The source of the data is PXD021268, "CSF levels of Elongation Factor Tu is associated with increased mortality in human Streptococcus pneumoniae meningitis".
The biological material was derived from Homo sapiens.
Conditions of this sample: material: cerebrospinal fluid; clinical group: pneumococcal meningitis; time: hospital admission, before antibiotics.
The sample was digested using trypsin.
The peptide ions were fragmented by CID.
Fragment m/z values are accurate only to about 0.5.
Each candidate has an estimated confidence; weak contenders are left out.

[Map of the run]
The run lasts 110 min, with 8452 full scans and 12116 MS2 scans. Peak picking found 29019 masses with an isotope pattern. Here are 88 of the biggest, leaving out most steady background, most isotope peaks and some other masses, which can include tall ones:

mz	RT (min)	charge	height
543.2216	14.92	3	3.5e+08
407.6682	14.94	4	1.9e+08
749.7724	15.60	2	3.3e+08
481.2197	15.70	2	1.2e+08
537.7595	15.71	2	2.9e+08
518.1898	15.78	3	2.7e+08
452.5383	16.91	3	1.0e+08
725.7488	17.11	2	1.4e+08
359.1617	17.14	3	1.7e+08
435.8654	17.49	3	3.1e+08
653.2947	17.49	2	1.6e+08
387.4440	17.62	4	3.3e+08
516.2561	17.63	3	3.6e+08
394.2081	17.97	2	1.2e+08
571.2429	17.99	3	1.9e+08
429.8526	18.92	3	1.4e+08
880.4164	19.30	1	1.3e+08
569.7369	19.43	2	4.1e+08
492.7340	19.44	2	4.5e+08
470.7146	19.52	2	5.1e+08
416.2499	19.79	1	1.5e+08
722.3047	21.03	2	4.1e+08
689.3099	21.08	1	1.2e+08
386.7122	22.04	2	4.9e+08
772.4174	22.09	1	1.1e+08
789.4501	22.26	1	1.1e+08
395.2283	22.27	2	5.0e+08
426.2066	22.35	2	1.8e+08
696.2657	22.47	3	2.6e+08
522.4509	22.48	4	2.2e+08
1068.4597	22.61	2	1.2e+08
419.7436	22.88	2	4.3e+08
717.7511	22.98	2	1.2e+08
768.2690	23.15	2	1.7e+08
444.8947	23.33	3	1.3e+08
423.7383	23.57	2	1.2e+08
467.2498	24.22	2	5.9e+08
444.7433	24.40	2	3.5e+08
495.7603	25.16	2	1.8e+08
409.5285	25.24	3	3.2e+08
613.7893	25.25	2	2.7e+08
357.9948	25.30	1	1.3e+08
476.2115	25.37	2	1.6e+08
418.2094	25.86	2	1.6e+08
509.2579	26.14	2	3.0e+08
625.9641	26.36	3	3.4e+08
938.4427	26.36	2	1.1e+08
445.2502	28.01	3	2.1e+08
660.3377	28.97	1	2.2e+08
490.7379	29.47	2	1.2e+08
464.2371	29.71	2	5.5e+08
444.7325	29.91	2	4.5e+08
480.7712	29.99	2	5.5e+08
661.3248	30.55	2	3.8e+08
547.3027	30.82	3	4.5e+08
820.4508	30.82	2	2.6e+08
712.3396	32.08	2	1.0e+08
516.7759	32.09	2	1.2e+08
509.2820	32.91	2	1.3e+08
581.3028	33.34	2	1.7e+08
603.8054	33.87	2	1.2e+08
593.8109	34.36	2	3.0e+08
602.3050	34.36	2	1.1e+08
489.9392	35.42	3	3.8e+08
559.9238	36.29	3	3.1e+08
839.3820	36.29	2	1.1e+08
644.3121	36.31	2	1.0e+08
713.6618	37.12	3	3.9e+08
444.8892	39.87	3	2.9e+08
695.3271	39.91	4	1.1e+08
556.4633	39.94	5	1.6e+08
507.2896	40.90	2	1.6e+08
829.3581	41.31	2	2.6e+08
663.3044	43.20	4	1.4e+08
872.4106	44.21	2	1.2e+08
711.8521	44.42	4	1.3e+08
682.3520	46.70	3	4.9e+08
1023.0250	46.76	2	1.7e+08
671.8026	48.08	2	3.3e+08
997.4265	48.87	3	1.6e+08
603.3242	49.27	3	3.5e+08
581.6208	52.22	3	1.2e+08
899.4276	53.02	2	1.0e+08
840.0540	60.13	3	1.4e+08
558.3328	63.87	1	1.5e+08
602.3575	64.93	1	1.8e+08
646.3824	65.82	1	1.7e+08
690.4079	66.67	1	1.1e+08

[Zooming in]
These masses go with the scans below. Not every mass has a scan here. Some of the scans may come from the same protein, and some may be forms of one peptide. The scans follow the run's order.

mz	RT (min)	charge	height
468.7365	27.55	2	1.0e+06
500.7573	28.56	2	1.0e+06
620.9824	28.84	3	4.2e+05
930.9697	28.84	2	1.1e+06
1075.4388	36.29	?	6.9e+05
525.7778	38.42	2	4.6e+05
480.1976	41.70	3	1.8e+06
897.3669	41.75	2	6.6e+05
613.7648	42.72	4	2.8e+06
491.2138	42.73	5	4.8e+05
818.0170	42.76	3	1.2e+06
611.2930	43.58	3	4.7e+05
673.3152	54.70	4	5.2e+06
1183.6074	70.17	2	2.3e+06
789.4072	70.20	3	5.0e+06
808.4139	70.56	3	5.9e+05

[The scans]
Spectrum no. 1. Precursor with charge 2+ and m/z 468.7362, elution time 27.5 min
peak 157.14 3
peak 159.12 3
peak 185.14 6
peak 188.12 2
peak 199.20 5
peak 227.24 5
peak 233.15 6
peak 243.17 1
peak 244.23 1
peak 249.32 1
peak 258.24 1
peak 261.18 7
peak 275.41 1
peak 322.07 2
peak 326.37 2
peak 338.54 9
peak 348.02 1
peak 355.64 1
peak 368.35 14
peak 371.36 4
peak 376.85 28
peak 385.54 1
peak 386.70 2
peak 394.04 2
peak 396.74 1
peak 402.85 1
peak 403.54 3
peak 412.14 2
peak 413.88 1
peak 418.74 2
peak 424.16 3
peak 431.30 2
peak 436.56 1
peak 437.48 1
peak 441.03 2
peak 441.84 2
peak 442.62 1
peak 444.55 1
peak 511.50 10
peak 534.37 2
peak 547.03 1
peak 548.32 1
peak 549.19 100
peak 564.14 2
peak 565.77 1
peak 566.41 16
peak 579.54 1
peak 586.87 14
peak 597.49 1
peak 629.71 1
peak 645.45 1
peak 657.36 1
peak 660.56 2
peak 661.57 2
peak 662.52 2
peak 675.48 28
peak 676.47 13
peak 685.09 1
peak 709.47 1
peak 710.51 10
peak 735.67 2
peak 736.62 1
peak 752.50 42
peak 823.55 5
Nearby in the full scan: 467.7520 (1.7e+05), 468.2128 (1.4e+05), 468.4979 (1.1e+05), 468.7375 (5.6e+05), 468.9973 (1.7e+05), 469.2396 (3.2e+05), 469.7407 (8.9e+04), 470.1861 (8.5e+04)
Rank 1: unassigned

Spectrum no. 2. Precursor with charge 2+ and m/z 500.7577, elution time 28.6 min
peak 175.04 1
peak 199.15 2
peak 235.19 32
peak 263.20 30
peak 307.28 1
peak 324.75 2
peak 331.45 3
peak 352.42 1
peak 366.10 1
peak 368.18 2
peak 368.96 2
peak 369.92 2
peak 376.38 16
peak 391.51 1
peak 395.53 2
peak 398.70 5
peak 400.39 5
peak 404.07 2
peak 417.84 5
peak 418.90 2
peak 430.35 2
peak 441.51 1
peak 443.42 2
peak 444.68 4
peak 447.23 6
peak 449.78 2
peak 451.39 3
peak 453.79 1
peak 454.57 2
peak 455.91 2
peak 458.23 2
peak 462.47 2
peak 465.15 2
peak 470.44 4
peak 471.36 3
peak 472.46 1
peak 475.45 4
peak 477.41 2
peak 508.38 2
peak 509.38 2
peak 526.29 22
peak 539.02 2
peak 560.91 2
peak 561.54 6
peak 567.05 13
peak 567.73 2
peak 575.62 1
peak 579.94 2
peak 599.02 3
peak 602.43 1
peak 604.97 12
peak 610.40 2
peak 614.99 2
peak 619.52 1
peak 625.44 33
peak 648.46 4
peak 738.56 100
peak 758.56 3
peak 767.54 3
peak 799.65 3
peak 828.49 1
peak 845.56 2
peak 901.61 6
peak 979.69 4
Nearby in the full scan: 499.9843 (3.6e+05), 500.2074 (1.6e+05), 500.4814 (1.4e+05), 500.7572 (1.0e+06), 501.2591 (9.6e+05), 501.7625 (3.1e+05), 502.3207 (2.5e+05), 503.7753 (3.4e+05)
Rank 1: VYLVYESK, high, 98%
Matched peaks: a(2) at 235.19, b(2) at 263.20, b(3) at 376.38, y(7)^2 at 451.39, b(4) at 475.45, y(4)-H2O at 508.38, y(4)-NH3 at 509.38, y(4) at 526.29, y(5) at 625.44, y(6) at 738.56, b(6) at 767.54, y(7) at 901.61

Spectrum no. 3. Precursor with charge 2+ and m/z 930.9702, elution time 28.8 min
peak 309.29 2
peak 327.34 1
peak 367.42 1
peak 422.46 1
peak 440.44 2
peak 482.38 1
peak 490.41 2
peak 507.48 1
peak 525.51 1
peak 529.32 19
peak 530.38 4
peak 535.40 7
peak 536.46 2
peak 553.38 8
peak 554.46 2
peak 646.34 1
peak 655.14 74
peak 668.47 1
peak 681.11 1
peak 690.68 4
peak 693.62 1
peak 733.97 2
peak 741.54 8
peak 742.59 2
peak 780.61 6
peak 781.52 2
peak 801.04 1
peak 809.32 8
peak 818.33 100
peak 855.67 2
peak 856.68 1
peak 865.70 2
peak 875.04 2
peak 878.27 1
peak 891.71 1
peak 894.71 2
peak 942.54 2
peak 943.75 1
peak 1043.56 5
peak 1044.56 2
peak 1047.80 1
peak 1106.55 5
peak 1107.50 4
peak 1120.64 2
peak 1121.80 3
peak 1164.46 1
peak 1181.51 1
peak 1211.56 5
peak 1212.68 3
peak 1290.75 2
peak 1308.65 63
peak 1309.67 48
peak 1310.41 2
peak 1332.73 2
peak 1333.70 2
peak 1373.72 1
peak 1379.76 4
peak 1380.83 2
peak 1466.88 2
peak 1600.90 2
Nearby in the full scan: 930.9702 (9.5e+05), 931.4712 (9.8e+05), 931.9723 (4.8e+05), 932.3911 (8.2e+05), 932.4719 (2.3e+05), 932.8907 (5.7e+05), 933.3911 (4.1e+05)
Rank 1: ILPASAPPATSNPDPAVSR, high, 99%
Matched peaks: y(5) at 529.32, y(5) M+1 at 530.38, b(6)-H2O at 535.40, b(6)-H2O M+1 at 536.46, b(6) at 553.38, b(6) M+1 at 554.46, y(13)^2 at 655.14, y(14)^2 at 690.68, y(7) at 741.54, y(7) M+1 at 742.59, y(17)^2 or b(9) at 818.33, y(10) at 1043.56, y(10) M+1 at 1044.56, b(12) at 1120.64, y(12) at 1211.56, y(12) M+1 at 1212.68, y(13) at 1308.65, y(13) M+1 at 1309.67, b(14) at 1332.73, y(14) at 1379.76, y(14) M+1 at 1380.83

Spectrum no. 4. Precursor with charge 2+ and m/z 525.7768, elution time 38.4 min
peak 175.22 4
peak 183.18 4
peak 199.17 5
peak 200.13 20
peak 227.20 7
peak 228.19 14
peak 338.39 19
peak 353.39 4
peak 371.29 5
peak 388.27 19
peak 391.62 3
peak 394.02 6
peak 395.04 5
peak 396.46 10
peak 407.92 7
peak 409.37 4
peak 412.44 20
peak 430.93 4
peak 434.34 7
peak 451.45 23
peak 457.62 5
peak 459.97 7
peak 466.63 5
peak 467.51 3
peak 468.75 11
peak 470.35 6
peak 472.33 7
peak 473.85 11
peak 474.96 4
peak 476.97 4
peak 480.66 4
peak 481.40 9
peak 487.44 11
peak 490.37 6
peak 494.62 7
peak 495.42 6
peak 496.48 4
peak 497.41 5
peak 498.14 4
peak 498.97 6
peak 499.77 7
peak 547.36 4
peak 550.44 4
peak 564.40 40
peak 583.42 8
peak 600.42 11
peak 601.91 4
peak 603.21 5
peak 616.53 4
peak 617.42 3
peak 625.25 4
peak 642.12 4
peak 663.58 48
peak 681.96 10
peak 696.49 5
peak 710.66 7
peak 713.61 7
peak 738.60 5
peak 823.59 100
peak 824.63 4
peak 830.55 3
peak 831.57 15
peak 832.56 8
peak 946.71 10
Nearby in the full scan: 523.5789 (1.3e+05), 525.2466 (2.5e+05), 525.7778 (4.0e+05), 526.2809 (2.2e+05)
Rank 1: NLC[Carbamidomethyl]VLLYR, high, 99%
Matched peaks: y(1) at 175.22, a(2) at 200.13, b(2) at 228.19, y(2) at 338.39, b(3)-NH3 at 371.29, b(3) at 388.27, y(6)^2 at 412.44, y(3)-NH3 at 434.34, y(3) at 451.45, b(4)-NH3 at 470.35, b(4) at 487.44, y(4) at 564.40, b(5)-NH3 at 583.42, b(5) at 600.42, y(5) at 663.58, b(6)-NH3 at 696.49, b(6) at 713.61, y(6) at 823.59, y(6) M+1 at 824.63

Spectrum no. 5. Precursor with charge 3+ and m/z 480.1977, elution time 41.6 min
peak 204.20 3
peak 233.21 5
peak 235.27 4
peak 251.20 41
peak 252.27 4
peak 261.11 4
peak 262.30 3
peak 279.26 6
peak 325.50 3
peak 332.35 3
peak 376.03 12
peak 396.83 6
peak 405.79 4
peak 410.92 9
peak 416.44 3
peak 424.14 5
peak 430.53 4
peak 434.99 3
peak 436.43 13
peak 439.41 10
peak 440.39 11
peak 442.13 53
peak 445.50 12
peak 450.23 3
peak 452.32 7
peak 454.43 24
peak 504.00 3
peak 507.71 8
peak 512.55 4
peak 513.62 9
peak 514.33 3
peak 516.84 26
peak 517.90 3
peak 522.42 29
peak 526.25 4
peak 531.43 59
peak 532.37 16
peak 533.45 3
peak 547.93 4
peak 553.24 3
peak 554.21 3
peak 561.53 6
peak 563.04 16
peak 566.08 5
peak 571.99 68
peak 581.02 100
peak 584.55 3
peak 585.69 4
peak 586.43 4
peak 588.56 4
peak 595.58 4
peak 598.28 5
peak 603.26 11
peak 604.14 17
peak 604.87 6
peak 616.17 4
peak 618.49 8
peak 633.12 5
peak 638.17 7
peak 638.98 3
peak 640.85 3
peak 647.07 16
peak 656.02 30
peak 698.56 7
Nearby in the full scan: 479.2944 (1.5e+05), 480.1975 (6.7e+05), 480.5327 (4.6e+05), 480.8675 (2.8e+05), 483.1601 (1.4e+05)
Rank 1: not identified

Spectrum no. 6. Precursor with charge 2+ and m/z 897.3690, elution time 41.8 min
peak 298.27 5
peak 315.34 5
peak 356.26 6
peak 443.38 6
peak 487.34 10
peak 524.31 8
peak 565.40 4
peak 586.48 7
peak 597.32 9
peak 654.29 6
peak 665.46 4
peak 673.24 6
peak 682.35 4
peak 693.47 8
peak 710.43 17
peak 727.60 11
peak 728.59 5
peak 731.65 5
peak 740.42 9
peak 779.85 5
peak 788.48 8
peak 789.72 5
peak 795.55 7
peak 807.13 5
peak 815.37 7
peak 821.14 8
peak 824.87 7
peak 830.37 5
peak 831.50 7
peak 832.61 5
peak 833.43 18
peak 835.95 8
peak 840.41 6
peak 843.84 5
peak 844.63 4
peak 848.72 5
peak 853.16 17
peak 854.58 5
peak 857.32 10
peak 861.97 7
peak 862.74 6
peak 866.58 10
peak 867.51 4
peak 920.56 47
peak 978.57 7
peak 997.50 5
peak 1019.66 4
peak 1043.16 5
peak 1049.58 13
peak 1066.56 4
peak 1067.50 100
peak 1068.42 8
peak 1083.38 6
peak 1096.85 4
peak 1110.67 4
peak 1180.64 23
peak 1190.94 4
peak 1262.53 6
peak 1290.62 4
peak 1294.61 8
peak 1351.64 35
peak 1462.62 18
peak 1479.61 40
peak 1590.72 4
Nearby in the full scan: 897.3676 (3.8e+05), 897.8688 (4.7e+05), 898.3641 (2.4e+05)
Rank 1: WQQGNIFSC[Carbamidomethyl]SVMHEA, high, 99%
Matched peaks: b(2)-NH3 at 298.27, b(2) at 315.34, y(3) at 356.26, b(3) at 443.38, y(4) at 487.34, b(5)-NH3 at 597.32, b(6)-NH3 at 710.43, b(6) at 727.60, b(6) M+1 at 728.59, y(13)^2 at 740.42, y(7)-H2O at 815.37, y(7) at 833.43, b(14)^2 at 853.16, y(8) at 920.56, y(9)-H2O at 1049.58, y(9) at 1067.50, y(9) M+1 at 1068.42, y(10) at 1180.64, b(11)-NH3 at 1290.62, y(11) at 1294.61, y(12) at 1351.64, y(13)-NH3 at 1462.62, y(13) at 1479.61, y(14)-NH3 at 1590.72

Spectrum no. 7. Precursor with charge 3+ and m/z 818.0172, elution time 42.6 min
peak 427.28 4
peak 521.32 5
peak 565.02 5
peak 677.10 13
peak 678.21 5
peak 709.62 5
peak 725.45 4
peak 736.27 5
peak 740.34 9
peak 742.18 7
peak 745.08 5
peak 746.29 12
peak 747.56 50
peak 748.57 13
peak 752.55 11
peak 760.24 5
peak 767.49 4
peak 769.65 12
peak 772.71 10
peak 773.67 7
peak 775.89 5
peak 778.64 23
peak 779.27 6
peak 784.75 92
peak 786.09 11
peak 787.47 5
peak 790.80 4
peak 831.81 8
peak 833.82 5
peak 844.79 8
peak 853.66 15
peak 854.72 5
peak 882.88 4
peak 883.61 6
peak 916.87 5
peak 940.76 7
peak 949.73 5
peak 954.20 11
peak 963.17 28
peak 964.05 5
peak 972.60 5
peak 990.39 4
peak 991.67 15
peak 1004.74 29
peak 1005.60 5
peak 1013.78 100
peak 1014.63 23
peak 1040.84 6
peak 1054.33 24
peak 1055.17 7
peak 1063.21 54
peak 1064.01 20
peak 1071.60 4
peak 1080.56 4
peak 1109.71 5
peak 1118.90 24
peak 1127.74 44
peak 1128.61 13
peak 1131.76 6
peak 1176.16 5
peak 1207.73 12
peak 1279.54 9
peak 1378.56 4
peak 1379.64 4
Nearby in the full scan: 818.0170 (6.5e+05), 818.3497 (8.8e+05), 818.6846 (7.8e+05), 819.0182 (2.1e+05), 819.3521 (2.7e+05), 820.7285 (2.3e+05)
Rank 1: TPEVTC[Carbamidomethyl]VVVDVSHEDPEVQFK + a calcium ion in place of two protons (+37.947 Da) (site open), fairly high, 90%
Matched peaks: b(4) at 427.28, y(4) at 521.32, y(9)^2 at 565.02, y(6) at 747.56, y(6) M+1 at 748.57, b(7) at 787.47, b(15)^2 at 853.66, y(16)-H2O^2 at 954.20, y(16)^2 at 963.17, y(8) at 991.67, y(17)-H2O^2 at 1004.74, y(17)^2 at 1013.78, y(18)-H2O^2 at 1054.33, y(18)^2 at 1063.21, y(19)-H2O^2 at 1118.90, y(19)^2 at 1127.74, y(20)^2 at 1176.16

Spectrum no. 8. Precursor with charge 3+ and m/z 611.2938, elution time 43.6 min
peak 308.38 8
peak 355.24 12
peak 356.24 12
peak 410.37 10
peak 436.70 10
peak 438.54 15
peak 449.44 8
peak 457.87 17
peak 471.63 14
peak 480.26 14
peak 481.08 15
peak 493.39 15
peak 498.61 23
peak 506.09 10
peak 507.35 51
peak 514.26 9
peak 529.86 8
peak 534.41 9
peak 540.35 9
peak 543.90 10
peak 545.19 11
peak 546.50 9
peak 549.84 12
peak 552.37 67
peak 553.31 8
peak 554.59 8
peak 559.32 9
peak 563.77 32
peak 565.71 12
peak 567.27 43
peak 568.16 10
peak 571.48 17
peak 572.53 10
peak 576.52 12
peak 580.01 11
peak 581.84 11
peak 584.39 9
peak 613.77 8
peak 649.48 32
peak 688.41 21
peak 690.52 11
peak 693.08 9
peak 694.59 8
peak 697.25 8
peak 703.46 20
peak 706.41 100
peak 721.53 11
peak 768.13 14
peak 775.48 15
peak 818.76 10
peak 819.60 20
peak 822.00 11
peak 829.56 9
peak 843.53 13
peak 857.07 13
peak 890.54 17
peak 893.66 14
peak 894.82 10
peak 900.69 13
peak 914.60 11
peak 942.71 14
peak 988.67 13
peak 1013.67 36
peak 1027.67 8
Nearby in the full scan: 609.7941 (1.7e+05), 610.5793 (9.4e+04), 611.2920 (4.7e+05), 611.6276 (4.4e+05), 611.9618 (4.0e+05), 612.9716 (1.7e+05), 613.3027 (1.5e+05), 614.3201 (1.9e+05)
Rank 1: IFFHLNAVALGDGGHYT, high, 99%
Matched peaks: y(8)^2 at 410.37, b(9)^2 at 507.35, y(5) at 534.41, b(10)^2 at 563.77, y(6) at 649.48, y(7)-H2O at 688.41, y(7) at 706.41, b(15)^2 at 775.48, b(7) at 843.53, b(16)^2 at 857.07, y(9) at 890.54, b(8) at 942.71, b(9) at 1013.67

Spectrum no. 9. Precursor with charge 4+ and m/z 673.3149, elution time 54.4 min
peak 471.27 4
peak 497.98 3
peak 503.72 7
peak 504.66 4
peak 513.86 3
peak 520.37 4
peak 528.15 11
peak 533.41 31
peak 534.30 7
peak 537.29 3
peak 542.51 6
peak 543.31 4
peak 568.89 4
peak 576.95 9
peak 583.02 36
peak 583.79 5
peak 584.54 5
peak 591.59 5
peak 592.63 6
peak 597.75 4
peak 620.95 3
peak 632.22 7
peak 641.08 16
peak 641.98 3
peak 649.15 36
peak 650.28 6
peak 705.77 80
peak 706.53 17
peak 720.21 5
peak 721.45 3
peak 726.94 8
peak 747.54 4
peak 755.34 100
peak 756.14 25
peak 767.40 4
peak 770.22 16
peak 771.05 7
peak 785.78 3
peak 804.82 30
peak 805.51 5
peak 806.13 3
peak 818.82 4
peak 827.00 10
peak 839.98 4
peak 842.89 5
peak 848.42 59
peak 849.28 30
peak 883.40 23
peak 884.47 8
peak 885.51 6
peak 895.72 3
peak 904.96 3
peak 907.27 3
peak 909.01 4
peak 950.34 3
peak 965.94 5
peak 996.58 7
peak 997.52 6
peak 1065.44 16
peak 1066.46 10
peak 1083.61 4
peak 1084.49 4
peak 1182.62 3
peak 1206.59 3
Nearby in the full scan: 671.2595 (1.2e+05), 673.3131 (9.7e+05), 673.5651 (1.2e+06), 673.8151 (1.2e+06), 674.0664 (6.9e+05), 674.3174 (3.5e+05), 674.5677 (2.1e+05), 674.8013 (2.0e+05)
Rank 1: WPLDTDADM[Oxidation]VVSVGTASKELKDFK and a sodium ion in place of a proton (+21.982 Da), position not fixed by the fragments, low, 40%
Matched peaks: y(9)^2 at 533.41, y(4) at 537.29, y(13)^2 at 705.77, y(14)^2 at 755.34, y(15)^2 or b(15)-H2O^2 at 804.82, b(17)-H2O^2 at 883.40, b(9)-H2O or y(9) at 1065.44, b(10) at 1182.62

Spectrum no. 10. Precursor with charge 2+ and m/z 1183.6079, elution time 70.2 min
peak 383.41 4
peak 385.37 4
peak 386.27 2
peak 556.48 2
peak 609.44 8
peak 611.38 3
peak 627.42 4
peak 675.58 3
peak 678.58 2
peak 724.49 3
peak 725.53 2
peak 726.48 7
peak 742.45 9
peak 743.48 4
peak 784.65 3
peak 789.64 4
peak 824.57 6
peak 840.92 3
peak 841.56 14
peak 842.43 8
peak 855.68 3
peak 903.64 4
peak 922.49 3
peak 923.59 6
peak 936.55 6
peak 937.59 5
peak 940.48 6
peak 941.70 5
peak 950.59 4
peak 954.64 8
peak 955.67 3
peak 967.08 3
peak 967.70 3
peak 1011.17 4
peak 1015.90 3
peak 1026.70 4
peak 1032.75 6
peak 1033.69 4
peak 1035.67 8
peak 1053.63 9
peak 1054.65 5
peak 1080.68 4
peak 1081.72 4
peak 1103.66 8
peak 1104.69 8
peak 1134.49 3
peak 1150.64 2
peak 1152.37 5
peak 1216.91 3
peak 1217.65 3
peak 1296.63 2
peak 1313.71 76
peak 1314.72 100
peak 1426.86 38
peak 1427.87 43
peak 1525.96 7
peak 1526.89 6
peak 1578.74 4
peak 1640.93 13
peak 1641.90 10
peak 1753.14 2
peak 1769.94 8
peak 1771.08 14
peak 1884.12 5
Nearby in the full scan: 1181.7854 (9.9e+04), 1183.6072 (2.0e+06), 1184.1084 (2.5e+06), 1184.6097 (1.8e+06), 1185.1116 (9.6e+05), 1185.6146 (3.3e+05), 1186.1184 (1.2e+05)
Rank 1: VPTADLEDVLPLAEDITNILSK, high, 99%
Matched peaks: y(5)-H2O at 556.48, y(6) at 675.58, b(7) at 726.48, b(8) at 841.56, b(8) M+1 at 842.43, y(8) at 903.64, b(9)-H2O at 922.49, b(9) at 940.48, y(9) at 1032.75, y(9) M+1 at 1033.69, b(10)-H2O at 1035.67, b(10) at 1053.63, b(10) M+1 at 1054.65, y(10) at 1103.66, b(11) at 1150.64, y(12) at 1313.71, y(13) at 1426.86, y(14) at 1525.96, y(14) M+1 at 1526.89, b(15) at 1578.74, y(15) at 1640.93, y(15) M+1 at 1641.90, y(16) at 1769.94

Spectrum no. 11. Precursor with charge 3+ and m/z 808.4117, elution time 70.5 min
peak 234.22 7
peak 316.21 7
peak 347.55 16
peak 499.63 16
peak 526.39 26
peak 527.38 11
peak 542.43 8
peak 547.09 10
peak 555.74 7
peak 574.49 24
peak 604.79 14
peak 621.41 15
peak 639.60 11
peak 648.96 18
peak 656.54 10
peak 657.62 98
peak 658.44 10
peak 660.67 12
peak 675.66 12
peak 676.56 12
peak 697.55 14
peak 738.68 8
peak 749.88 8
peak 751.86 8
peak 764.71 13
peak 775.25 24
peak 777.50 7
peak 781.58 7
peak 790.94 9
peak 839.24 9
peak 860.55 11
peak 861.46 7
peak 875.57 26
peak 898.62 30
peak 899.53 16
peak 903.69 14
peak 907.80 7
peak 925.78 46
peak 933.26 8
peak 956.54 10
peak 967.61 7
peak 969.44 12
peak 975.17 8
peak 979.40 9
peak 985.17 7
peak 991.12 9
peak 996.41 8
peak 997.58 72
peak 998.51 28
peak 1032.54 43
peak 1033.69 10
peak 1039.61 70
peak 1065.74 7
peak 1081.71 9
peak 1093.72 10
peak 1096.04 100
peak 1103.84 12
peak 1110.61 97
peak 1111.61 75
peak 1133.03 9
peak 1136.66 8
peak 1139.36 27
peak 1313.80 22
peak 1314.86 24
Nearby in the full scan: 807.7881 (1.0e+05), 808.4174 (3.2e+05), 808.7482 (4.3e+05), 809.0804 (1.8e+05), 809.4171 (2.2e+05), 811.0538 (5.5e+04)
Rank 1: [Carbamidomethyl]-VPTADLEDVLPLAEDITNILSK, very low, 15%; alternatively VPTADLE[Carbamidomethyl]DVLPLAEDITNILSK, very low, 10%; alternatively VPTAD[Carbamidomethyl]LEDVLPLAEDITNILSK, very low, 5%; alternatively VPTADLED[Carbamidomethyl]VLPLAEDITNILSK, very low, 5%
The peaks do not settle the modification site.
Matched peaks (best match): y(2) at 234.22, y(3) at 347.55, y(5) at 574.49, b(11)^2 at 604.79, y(12)^2 at 657.62, y(6) at 675.66, b(8) at 898.62, b(8) M+1 at 899.53, y(8) at 903.69, b(17)^2 at 925.78, y(17)-H2O^2 at 933.26, b(9) at 997.58, b(9) M+1 at 998.51, y(9) at 1032.54, y(9) M+1 at 1033.69, b(20)^2 at 1096.04, y(10) at 1103.84, b(10) at 1110.61, b(10) M+1 at 1111.61, b(21)^2 at 1139.36, y(12) at 1313.80

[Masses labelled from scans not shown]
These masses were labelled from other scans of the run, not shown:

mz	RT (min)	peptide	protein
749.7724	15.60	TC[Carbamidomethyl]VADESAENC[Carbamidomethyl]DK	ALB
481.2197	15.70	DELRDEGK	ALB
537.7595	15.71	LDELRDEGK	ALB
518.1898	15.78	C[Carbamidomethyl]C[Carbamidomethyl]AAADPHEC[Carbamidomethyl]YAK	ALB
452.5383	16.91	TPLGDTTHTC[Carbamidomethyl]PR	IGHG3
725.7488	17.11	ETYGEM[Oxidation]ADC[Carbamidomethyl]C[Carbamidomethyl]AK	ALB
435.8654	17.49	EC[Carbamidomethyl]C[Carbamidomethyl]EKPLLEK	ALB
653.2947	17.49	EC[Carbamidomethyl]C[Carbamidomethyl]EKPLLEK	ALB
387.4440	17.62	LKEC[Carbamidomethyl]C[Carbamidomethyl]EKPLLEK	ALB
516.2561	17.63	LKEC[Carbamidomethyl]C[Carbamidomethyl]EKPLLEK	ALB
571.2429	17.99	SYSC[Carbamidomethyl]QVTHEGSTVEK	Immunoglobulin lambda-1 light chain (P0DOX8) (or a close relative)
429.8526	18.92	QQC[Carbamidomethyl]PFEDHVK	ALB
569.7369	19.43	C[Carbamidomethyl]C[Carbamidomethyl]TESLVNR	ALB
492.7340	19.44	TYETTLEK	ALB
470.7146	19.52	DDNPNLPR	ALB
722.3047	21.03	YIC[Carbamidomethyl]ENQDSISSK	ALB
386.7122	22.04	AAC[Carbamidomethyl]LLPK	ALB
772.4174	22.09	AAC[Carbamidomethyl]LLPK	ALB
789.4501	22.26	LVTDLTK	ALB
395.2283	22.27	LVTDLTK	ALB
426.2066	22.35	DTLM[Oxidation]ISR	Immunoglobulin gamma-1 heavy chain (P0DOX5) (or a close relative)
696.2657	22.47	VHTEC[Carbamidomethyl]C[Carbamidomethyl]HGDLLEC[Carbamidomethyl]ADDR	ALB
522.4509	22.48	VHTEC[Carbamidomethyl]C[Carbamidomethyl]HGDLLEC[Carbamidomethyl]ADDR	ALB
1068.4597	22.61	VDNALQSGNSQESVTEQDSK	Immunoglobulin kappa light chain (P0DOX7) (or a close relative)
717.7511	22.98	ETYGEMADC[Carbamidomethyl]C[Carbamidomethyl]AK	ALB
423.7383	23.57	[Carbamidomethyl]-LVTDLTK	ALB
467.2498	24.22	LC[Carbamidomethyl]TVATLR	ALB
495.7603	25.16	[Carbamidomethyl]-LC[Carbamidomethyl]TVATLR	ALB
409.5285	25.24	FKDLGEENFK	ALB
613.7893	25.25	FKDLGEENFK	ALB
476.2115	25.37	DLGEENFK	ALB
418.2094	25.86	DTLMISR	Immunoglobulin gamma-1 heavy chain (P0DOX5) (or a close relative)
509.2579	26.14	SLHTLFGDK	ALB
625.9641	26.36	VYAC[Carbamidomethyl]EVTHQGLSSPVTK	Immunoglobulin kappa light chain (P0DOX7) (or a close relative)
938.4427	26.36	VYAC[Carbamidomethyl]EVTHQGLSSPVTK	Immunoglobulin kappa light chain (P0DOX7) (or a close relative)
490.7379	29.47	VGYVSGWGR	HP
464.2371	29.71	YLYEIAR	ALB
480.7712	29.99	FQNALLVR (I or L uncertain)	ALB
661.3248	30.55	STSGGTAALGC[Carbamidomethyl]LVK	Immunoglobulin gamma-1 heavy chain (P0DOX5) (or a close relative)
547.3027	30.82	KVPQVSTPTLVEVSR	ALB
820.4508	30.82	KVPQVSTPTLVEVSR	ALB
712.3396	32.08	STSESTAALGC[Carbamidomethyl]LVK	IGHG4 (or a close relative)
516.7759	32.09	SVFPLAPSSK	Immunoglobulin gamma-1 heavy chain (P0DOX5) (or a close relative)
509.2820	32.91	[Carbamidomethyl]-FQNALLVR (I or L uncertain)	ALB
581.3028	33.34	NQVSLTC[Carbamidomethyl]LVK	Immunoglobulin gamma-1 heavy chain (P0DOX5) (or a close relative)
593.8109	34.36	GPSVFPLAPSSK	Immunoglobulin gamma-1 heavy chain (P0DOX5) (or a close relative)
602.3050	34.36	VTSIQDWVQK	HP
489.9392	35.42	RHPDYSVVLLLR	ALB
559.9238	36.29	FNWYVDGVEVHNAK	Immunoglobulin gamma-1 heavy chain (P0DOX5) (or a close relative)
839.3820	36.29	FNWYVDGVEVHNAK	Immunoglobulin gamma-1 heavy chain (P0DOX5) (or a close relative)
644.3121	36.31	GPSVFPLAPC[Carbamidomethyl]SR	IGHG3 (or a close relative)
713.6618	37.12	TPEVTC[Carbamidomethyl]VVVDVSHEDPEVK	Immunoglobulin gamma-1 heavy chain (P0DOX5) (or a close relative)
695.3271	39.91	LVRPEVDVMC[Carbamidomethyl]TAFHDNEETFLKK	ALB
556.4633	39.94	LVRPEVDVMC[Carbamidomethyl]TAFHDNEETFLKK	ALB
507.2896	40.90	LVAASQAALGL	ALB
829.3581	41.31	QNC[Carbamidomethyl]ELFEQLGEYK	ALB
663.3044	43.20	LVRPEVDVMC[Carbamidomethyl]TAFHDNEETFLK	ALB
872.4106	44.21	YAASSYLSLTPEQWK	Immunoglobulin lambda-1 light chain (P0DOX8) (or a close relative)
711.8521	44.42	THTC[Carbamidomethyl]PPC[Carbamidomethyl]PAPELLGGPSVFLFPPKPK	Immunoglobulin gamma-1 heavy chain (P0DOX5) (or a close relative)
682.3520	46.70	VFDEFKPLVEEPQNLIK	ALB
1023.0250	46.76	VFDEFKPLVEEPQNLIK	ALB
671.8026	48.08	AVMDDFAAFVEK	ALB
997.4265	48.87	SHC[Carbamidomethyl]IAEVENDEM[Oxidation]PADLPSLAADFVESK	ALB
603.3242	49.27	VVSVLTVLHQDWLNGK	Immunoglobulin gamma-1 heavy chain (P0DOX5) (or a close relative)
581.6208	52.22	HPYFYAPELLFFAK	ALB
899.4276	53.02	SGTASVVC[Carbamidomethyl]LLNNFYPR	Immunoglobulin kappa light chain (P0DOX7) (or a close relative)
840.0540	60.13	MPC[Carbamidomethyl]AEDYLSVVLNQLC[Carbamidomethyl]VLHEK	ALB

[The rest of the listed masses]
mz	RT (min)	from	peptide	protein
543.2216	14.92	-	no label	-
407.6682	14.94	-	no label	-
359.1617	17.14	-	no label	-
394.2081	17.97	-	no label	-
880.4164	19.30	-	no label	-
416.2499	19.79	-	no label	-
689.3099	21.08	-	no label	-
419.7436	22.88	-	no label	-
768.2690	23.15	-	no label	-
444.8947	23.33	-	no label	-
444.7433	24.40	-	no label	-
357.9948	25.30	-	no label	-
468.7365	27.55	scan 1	no label	-
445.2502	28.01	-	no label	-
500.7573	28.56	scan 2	VYLVYESK	APOL1
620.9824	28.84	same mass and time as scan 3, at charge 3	ILPASAPPATSNPDPAVSR	ITIH4
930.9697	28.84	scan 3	ILPASAPPATSNPDPAVSR	ITIH4
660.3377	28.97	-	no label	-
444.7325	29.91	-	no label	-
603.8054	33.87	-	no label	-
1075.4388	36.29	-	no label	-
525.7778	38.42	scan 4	NLC[Carbamidomethyl]VLLYR	C1QC
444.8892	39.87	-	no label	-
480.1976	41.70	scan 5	no label	-
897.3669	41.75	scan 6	WQQGNIFSC[Carbamidomethyl]SVMHEA	IGHG3
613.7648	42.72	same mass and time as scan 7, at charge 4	TPEVTC[Carbamidomethyl]VVVDVSHEDPEVQFK with a calcium ion in place of two protons (+37.947 Da) (unlocalised)	IGHG3
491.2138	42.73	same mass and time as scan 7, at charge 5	TPEVTC[Carbamidomethyl]VVVDVSHEDPEVQFK and a calcium ion in place of two protons (+37.947 Da), position not fixed by the fragments	IGHG3
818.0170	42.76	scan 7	TPEVTC[Carbamidomethyl]VVVDVSHEDPEVQFK and a calcium ion in place of two protons (+37.947 Da), position not fixed by the fragments	IGHG3
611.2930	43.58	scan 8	IFFHLNAVALGDGGHYT	A1BG
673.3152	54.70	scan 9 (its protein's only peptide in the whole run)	WPLDTDADM[Oxidation]VVSVGTASKELKDFK + a sodium ion in place of a proton (+21.982 Da) (site open) (only a guess)	PADI1, if the peptide is right (rests on one peptide)
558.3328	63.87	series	probably an ethoxylated polymer, one of a series with steps of C2H4O	-
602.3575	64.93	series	probably an ethoxylated polymer, one of a series with steps of C2H4O	-
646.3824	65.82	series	probably an ethoxylated polymer, one of a series with steps of C2H4O	-
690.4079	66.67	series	probably an ethoxylated polymer, one of a series with steps of C2H4O	-
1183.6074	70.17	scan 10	VPTADLEDVLPLAEDITNILSK	GC
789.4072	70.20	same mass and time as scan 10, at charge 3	VPTADLEDVLPLAEDITNILSK	GC
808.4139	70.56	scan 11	[Carbamidomethyl]-VPTADLEDVLPLAEDITNILSK (only a guess)	GC, if the peptide is right

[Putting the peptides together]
- Scans 6 and 7: 2 peptides of Immunoglobulin heavy constant gamma 3 (IGHG3, P01860). These scans cover residues 186-206 and 347-361 of its 446 residues.